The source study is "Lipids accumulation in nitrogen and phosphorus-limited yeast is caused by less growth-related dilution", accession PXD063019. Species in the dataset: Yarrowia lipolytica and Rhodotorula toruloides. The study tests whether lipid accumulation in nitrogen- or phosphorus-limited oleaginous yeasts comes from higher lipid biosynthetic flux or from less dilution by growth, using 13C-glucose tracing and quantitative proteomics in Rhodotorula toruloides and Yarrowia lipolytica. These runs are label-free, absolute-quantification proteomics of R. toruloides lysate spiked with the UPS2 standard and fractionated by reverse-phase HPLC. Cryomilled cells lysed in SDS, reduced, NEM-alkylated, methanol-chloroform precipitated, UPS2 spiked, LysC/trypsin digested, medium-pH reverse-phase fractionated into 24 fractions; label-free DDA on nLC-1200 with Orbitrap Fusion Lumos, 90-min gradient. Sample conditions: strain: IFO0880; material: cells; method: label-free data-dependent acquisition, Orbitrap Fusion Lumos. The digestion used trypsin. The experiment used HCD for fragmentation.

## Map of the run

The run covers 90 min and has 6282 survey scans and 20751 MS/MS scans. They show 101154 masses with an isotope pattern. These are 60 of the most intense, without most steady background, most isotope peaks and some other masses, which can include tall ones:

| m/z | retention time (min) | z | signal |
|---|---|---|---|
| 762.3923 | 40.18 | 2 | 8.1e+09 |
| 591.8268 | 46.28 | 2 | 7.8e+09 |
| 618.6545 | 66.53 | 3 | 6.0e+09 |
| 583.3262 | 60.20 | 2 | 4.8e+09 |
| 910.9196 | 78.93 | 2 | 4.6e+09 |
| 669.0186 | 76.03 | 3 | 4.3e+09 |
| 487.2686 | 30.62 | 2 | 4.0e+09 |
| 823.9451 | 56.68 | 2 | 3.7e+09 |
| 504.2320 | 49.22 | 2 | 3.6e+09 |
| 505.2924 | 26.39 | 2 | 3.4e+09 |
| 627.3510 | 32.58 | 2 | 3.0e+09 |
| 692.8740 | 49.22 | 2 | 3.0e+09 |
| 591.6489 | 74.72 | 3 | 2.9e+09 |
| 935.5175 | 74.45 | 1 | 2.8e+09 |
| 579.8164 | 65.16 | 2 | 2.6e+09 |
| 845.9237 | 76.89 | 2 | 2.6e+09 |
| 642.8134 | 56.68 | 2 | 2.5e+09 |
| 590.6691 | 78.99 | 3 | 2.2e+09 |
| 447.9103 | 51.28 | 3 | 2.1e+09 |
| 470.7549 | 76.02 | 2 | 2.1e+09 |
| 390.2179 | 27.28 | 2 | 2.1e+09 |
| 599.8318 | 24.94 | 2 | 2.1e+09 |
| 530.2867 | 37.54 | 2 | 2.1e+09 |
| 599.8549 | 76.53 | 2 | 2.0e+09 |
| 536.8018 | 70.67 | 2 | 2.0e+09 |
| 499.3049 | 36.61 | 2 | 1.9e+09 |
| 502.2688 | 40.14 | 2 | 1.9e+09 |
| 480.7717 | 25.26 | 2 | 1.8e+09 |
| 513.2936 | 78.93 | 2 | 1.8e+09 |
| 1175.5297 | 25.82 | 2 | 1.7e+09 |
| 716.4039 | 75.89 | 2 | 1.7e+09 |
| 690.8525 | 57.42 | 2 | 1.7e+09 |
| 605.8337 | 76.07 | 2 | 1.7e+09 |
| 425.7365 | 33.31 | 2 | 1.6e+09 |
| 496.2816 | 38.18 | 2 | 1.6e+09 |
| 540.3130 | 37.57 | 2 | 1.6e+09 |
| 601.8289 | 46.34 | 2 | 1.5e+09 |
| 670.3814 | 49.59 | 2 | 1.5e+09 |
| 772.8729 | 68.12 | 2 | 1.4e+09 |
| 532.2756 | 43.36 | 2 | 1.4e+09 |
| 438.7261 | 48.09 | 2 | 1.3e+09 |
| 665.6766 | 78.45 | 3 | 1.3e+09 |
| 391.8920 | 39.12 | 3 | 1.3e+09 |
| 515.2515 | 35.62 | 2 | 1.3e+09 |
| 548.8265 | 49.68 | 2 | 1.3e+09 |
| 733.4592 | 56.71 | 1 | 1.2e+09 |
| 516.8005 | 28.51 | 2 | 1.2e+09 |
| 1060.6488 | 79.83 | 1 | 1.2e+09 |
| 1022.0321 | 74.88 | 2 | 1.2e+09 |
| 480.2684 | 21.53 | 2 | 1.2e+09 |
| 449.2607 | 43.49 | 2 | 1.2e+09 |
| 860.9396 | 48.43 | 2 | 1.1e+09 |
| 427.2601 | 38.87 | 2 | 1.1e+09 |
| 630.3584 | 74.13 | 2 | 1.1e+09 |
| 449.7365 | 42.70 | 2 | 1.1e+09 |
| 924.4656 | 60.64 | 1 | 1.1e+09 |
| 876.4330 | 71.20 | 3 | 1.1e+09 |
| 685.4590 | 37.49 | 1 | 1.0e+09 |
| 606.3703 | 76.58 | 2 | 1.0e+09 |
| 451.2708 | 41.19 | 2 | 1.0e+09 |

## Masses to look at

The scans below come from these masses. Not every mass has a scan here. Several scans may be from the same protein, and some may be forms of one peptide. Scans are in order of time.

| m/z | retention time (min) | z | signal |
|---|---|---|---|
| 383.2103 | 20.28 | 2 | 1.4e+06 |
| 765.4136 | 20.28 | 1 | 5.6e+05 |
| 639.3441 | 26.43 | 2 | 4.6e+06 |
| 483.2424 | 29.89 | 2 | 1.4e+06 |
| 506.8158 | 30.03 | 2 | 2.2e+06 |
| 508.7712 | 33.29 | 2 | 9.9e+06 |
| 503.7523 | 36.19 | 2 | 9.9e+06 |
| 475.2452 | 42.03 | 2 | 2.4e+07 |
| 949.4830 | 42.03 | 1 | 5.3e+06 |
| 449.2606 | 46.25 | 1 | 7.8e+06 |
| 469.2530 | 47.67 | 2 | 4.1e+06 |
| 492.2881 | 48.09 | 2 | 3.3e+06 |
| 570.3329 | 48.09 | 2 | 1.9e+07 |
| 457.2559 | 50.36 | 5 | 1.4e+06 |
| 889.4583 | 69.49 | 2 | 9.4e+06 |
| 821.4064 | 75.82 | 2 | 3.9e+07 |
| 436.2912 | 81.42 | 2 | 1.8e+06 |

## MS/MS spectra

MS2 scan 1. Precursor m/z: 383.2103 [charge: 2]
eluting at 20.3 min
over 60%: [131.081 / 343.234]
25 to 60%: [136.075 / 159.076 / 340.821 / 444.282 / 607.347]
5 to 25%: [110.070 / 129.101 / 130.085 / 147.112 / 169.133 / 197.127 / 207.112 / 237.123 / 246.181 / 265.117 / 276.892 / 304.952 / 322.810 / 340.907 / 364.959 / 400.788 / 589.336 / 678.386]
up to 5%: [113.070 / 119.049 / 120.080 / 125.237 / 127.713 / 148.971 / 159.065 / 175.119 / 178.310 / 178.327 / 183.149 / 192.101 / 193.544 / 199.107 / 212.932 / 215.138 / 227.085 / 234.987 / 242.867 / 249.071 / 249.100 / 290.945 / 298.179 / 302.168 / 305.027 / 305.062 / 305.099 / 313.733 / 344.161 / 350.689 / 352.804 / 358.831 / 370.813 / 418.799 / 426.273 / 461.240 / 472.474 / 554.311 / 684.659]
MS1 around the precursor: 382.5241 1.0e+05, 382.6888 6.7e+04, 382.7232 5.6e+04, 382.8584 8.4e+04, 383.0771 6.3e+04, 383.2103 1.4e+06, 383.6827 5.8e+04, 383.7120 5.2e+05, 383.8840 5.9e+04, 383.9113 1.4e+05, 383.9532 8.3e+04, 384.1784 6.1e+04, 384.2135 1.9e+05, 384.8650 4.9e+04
Best match: SAYTPVK
Probability correct: 0.98
Competing matches: none close
Fragment ions: 129.101: y1-H2O; 130.085: y1-NH3; 131.081: a2; 136.075: immonium Y; 147.112: y1; 159.076: b2; 169.133: int. PV-CO; 197.127: int. PV; 199.107: int. TP; 237.123: int. YT-CO; 246.181: y2; 265.117: int. YT; 343.234: y3; 426.273: y4-H2O; 444.282: y4; 461.240: int. YTPV; 589.336: y5-H2O; 607.347: y5; 678.386: y6

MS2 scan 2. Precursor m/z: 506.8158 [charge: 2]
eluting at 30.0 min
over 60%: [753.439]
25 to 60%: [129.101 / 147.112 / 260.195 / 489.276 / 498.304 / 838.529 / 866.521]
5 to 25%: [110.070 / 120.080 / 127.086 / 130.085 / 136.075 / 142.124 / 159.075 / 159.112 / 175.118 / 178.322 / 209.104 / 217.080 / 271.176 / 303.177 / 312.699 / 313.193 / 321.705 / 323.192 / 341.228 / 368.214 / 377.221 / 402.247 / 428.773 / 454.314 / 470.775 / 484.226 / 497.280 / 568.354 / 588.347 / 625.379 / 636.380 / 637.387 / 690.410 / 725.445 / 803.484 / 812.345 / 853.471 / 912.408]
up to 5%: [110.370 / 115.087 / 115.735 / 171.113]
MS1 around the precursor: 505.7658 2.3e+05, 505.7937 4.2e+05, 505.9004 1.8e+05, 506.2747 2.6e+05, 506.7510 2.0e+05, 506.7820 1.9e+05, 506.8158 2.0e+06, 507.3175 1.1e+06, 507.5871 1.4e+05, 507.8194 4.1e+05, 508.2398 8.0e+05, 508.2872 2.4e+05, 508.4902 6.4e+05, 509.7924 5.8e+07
Best match: RALLNGQIK
Probability correct: 0.90
Competing matches: none close
Fragment ions: 129.101: y1-H2O; 130.085: y1-NH3; 147.112: y1; 260.195: y2; 313.193: b6^2; 341.228: b3; 368.214: b7-H2O^2; 377.221: b7^2; 428.773: y8^2; 454.314: b4; 498.304: parent-NH3^2; 568.354: b5; 625.379: b6; 725.445: a7; 753.439: b7; 838.529: a8; 866.521: b8

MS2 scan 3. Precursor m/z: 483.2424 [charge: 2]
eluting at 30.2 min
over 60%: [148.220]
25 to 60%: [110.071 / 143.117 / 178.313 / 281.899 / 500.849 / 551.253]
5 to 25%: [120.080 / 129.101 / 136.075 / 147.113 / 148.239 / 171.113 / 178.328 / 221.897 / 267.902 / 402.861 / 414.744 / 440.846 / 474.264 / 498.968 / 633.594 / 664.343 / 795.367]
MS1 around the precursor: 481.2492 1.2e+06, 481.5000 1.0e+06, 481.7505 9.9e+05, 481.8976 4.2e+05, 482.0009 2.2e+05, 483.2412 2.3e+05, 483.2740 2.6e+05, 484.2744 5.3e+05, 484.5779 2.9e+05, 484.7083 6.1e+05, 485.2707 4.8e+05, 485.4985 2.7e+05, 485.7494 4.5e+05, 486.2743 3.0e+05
Best match: AVMIGAM[+15.9949]EK
Probability correct: 0.99
Competing matches: none close
Fragment ions: 129.101: y1-H2O; 143.117: a2; 147.113: y1; 171.113: b2; 551.253: y5; 664.343: y6; 795.367: y7

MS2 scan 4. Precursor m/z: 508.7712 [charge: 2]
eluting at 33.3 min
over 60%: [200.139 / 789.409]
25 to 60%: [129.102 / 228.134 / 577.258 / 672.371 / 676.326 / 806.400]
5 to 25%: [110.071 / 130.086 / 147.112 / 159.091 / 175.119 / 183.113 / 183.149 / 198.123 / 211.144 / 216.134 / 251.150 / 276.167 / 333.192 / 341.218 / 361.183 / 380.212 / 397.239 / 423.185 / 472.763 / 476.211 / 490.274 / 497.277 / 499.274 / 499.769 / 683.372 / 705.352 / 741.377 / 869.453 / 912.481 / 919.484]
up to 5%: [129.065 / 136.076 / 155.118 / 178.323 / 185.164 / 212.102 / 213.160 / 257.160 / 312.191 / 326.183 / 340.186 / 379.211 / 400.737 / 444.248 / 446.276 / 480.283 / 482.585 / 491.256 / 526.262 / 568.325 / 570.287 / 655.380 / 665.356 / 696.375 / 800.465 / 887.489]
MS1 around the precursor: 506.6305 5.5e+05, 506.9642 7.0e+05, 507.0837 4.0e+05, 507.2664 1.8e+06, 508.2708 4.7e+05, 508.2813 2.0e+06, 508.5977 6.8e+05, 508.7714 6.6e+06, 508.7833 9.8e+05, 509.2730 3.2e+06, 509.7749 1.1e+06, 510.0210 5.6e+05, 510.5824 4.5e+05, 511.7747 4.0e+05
Best match: PLTGSLGDTR
Probability correct: 0.80
Competing matches: none close
Fragment ions: 175.119: y1; 183.149: a2; 211.144: b2; 276.167: y2; 312.191: b3; 499.769: parent-H2O^2; 705.352: y7; 741.377: b8; 806.400: y8; 919.484: y9

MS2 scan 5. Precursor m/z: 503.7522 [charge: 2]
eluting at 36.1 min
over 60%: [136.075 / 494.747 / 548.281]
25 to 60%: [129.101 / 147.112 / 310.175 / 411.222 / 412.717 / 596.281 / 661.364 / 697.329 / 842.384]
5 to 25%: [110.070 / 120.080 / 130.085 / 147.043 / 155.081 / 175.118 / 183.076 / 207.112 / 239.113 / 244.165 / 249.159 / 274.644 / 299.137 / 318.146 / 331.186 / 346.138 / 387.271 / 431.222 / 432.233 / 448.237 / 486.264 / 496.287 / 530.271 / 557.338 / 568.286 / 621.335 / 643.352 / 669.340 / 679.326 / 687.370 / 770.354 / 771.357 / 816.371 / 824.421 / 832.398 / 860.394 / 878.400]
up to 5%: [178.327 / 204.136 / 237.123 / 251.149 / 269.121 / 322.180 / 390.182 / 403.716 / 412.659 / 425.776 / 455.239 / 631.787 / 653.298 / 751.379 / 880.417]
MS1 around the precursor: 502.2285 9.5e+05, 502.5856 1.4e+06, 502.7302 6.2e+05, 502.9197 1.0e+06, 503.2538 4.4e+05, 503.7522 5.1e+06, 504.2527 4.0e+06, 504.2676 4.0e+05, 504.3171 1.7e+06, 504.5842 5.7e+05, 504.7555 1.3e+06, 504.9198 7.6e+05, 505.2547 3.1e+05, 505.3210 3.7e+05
Best match: [-17.0265]-QAYLHTYK
Probability correct: 0.99
Competing matches: none close
Fragment ions: 110.070: immonium H; 129.101: y1-H2O; 130.085: y1-NH3; 136.075: immonium Y; 147.112: y1; 155.081: a2; 183.076: b2; 239.113: int. HT; 251.149: int. LH; 274.644: y4^2; 310.175: y2; 318.146: a3; 322.180: y5-H2O^2; 331.186: y5^2; 346.138: b3; 403.716: y6-H2O^2; 411.222: y3; 412.717: y6^2; 448.237: y7^2; 494.747: parent-H2O^2; 530.271: y4-H2O; 548.281: y4; 568.286: a5; 596.281: b5; 643.352: y5-H2O; 661.364: y5; 697.329: b6; 824.421: y6; 832.398: a7; 842.384: b7-H2O; 860.394: b7

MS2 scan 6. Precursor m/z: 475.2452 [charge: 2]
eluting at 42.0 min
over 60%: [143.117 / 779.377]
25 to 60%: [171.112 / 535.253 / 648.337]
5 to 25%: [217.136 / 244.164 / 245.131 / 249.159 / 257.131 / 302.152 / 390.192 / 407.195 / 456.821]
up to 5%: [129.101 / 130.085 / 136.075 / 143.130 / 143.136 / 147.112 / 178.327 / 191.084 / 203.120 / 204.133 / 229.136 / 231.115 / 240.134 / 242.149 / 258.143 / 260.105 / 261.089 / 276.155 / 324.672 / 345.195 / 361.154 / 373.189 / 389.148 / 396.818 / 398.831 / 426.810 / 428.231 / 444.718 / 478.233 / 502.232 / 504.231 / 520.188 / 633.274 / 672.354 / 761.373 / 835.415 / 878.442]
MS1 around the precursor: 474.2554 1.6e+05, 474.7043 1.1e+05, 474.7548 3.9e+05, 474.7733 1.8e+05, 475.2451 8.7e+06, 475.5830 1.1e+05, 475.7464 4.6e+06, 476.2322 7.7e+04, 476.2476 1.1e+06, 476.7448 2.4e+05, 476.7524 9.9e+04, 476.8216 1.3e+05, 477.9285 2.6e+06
Relative to scan 3, this peptide measures about 15.99 Da lighter. The peaks in common include scan 3's b2 and y1. Shifted by that mass: scan 3's y5 to 535.253, y6 to 648.337, y7 to 779.377.
Best match: AVMIGAMEK
Probability correct: 0.99
Competing matches: none close
Fragment ions: 129.101: y1-H2O; 130.085: y1-NH3; 143.117: a2; 147.112: y1; 171.112: b2; 203.120: int. VM-CO; 217.136: int. MI-CO; 231.115: int. VM; 242.149: int. IGA; 245.131: int. MI; 258.143: y2-H2O; 260.105: int. GAM; 261.089: int. ME; 276.155: y2; 302.152: b3; 324.672: y6^2; 373.189: int. MIGA; 389.148: int. GAME; 390.192: y7^2; 407.195: y3; 478.233: y4; 535.253: y5; 648.337: y6; 761.373: y7-H2O; 779.377: y7; 878.442: y8

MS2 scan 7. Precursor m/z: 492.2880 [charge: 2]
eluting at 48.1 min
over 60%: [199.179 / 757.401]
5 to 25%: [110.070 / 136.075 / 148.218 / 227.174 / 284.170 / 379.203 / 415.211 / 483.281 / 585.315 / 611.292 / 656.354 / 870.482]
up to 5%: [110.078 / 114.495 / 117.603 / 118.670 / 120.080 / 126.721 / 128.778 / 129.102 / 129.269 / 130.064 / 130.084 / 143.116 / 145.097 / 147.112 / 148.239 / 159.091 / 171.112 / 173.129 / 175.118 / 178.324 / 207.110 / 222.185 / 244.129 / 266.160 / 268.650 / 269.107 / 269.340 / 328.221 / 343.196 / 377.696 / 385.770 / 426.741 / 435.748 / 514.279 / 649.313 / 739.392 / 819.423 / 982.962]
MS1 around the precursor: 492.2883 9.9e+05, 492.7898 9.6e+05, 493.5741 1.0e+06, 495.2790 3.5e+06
Best match: IITAAVMHK
Probability correct: 0.99
Competing matches: none close
Fragment ions: 110.070: immonium H; 129.102: y1-H2O; 130.084: y1-NH3; 143.116: int. AV-CO; 147.112: y1; 171.112: int. AV; 199.179: a2; 227.174: b2; 244.129: int. TAA; 266.160: y2-H2O; 269.107: int. MH; 284.170: y2; 328.221: b3; 343.196: int. TAAV; 379.203: y7^2; 415.211: y3; 426.741: y8-H2O^2; 435.748: y8^2; 483.281: parent-H2O^2; 514.279: y4; 585.315: y5; 656.354: y6; 739.392: y7-H2O; 757.401: y7; 870.482: y8

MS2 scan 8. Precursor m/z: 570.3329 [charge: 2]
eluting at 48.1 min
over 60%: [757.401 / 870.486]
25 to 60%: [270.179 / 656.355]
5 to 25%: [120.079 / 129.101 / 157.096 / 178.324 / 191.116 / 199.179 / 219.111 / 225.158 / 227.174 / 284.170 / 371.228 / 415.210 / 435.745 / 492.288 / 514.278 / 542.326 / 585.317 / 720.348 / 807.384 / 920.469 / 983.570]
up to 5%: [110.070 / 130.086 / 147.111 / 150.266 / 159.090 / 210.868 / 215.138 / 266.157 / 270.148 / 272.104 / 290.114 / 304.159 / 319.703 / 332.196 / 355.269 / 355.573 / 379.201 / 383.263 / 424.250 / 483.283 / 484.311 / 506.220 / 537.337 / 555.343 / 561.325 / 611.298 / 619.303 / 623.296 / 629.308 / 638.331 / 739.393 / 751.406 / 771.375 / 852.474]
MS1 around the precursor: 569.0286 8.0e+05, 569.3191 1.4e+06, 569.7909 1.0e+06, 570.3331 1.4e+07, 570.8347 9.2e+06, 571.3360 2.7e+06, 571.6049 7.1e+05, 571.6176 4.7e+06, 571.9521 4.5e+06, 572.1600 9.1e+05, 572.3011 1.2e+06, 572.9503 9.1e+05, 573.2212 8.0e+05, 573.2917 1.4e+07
Relative to scan 7, this peptide measures about 156.09 Da heavier. The two peak together, so the shorter may have broken off the longer in the ion source. Shared peaks include scan 7's y3, y4, y5, y6, y7, y7^2, y8 and y8^2. Shifted by that mass: scan 7's b2 to 383.263 (b4 here), b3 to 484.311 (b5 here).
Best match: GVIITAAVMHK
Probability correct: 0.99
Competing matches: none close
Fragment ions: 110.070: immonium H; 129.101: a2; 130.086: y1-NH3; 147.111: y1; 157.096: b2; 199.179: int. II-CO; 215.138: int. IT; 227.174: int. II; 270.179: b3; 284.170: y2; 355.269: a4; 379.201: y7^2; 383.263: b4; 415.210: y3; 435.745: y8^2; 483.283: y9-H2O^2; 484.311: b5; 492.288: y9^2; 514.278: y4; 537.337: b6-H2O; 555.343: b6; 561.325: parent-H2O^2; 585.317: y5; 656.355: y6; 739.393: y7-H2O; 757.401: y7; 852.474: y8-H2O; 870.486: y8; 983.570: y9

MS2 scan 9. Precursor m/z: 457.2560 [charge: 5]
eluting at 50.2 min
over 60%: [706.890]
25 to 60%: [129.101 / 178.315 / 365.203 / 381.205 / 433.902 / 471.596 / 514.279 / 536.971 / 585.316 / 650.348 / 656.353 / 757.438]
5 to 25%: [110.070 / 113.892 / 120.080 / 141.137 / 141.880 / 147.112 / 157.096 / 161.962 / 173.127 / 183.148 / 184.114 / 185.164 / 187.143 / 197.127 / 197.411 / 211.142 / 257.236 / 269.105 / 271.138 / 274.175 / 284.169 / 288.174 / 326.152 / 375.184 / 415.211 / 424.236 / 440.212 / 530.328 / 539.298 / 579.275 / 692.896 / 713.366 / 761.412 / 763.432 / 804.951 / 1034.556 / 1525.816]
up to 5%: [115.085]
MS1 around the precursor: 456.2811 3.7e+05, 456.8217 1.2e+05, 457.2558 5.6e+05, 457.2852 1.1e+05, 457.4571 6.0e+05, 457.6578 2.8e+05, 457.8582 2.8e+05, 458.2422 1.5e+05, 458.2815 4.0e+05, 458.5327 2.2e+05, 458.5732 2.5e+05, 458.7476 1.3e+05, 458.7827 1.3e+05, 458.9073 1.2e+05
Relative to scan 8, the neutral mass is about 1142.59 Da heavier. The peaks in common include that scan's y1, y2, y3, y4, y5 and y6.
Best match: RAHPLADPERGVIITAAVMHK
Probability correct: 0.99
Competing matches: none close
Fragment ions: 110.070: immonium H; 129.101: y1-H2O; 147.112: y1; 157.096: int. GV; 183.148: int. PL-CO; 211.142: int. PL; 269.105: int. MH; 284.169: y2; 288.174: b5^2; 365.203: b3; 381.205: b7^2; 415.211: y3; 433.902: b12^3; 471.596: b13^3; 514.279: y4; 585.316: y5; 650.348: b12^2; 656.353: y6; 706.890: b13^2; 763.432: b14^2; 804.951: b15-H2O^2

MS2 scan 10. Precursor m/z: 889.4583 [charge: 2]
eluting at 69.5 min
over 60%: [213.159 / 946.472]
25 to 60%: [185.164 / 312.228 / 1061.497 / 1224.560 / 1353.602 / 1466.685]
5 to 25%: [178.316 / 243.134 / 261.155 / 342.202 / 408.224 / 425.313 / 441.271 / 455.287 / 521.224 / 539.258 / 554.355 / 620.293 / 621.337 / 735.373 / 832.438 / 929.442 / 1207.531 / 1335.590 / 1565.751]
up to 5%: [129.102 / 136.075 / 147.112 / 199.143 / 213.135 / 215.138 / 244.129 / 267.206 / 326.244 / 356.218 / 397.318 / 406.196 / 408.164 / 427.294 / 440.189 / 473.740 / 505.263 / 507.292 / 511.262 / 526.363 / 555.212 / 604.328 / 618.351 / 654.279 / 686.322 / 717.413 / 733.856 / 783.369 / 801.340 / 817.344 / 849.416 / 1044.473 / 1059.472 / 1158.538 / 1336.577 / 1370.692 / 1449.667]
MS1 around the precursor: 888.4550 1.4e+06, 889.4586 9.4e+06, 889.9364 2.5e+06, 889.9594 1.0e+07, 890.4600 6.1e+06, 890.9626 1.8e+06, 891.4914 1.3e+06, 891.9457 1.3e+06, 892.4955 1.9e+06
Best match: IVVLEYDPNNNVFNK
Probability correct: 0.99
Competing matches: none close
Fragment ions: 129.102: y1-H2O; 136.075: immonium Y; 147.112: y1; 185.164: a2; 199.143: int. VV; 213.159: b2; 215.138: int. LE-CO; 243.134: int. LE; 244.129: y2-NH3; 261.155: y2; 312.228: b3; 342.202: int. VLE; 397.318: a4; 406.196: int. LEY; 408.224: y3; 425.313: b4; 440.189: int. PNNN; 441.271: int. VVLE; 473.740: y8^2; 505.263: int. VLEY; 507.292: y4; 521.224: int. LEYD; 526.363: a5; 539.258: int. PNNNV; 554.355: b5; 621.337: y5; 686.322: int. PNNNVF; 717.413: b6; 733.856: y12^2; 735.373: y6; 832.438: b7; 849.416: y7; 929.442: y8-NH3; 946.472: y8; 1044.473: y9-NH3; 1061.497: y9; 1207.531: y10-NH3; 1224.560: y10; 1335.590: y11-H2O; 1336.577: y11-NH3; 1353.602: y11; 1370.692: b12; 1449.667: y12-NH3; 1466.685: y12; 1565.751: y13

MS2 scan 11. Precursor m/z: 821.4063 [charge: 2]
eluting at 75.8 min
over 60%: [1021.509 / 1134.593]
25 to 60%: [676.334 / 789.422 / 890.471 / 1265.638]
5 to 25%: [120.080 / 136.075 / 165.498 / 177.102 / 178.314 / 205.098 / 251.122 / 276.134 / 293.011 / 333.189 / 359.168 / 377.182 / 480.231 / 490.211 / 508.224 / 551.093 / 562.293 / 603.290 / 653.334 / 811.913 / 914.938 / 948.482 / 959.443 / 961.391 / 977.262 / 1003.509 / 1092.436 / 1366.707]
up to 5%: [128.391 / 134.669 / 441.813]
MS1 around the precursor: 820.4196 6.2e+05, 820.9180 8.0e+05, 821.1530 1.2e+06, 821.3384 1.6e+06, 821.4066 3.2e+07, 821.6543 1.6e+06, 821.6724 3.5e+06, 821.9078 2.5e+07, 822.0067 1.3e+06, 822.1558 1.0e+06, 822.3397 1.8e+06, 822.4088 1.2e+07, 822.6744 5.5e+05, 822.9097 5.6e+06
Best match: GFATMIMTLNTQGTR
Probability correct: 0.99
Competing matches: none close
Fragment ions: 120.080: immonium F; 177.102: a2; 205.098: b2; 276.134: b3; 333.189: y3; 359.168: b4-H2O; 377.182: b4; 480.231: a5; 490.211: b5-H2O; 508.224: b5; 562.293: y5; 603.290: b6-H2O; 676.334: y6; 789.422: y7; 890.471: y8; 1003.509: y9-H2O; 1021.509: y9; 1134.593: y10; 1265.638: y11

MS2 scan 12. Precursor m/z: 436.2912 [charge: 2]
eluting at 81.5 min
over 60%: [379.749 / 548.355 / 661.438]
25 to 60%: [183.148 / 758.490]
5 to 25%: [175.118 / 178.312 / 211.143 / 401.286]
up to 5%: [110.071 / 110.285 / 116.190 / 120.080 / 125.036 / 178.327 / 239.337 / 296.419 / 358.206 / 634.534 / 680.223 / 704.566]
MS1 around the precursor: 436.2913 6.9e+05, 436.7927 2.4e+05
Best match: LPLFLIR
Probability correct: 0.60
Competing matches: LPLFLLR - 0.30
Leucine and isoleucine cannot be told apart here.
Fragment ions (best match): 120.080: immonium F; 175.118: y1; 183.148: a2; 211.143: b2; 379.749: y6^2; 401.286: y3; 548.355: y4; 661.438: y5; 758.490: y6

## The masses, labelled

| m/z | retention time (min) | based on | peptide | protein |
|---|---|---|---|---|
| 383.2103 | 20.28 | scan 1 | SAYTPVK | Pre-mRNA-splicing factor RSE1 (A0A0K3CL64) |
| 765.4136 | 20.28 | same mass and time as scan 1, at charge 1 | SAYTPVK | Pre-mRNA-splicing factor RSE1 (A0A0K3CL64) |
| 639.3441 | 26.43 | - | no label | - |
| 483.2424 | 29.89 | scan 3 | AVMIGAM[+15.9949]EK | Pre-mRNA-splicing factor RSE1 (A0A0K3CL64) |
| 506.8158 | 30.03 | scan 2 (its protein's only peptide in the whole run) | RALLNGQIK | WD40-repeat-containing domain protein (A0A0K3CFP0) (rests on one peptide) |
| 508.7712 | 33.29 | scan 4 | PLTGSLGDTR (uncertain) | Pre-mRNA-splicing factor RSE1 (A0A0K3CL64), if the peptide is right |
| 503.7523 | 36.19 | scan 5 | [-17.0265]-QAYLHTYK | Pre-mRNA-splicing factor RSE1 (A0A0K3CL64) |
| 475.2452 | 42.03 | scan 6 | AVMIGAMEK | Pre-mRNA-splicing factor RSE1 (A0A0K3CL64) |
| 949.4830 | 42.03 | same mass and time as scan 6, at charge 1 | AVMIGAMEK | Pre-mRNA-splicing factor RSE1 (A0A0K3CL64) |
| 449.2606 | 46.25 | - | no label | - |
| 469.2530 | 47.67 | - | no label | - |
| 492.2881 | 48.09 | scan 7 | IITAAVMHK | Pre-mRNA-splicing factor RSE1 (A0A0K3CL64) |
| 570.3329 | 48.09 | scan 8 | GVIITAAVMHK | Pre-mRNA-splicing factor RSE1 (A0A0K3CL64) |
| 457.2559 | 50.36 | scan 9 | RAHPLADPERGVIITAAVMHK | Pre-mRNA-splicing factor RSE1 (A0A0K3CL64) |
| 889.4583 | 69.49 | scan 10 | IVVLEYDPNNNVFNK | Pre-mRNA-splicing factor RSE1 (A0A0K3CL64) |
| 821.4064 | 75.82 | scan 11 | GFATMIMTLNTQGTR | Pre-mRNA-splicing factor RSE1 (A0A0K3CL64) |
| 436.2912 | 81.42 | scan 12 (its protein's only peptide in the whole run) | LPLFLIR (I or L uncertain) | Rapamycin-insensitive companion of mTOR, middle domain-domain containing protein (A0A2T0A184) (rests on one peptide) |

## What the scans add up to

- Scans 1, 3, 5, 6, 7, 8, 9, 10 and 11: 8 peptides of Pre-mRNA-splicing factor RSE1 (FGENESH: predicted gene_7.187, A0A0K3CL64). These scans cover residues 89-103, 131-139, 282-302, 918-925, 981-995 and 1161-1167 of its 1212 residues. Scan 4 may belong here too.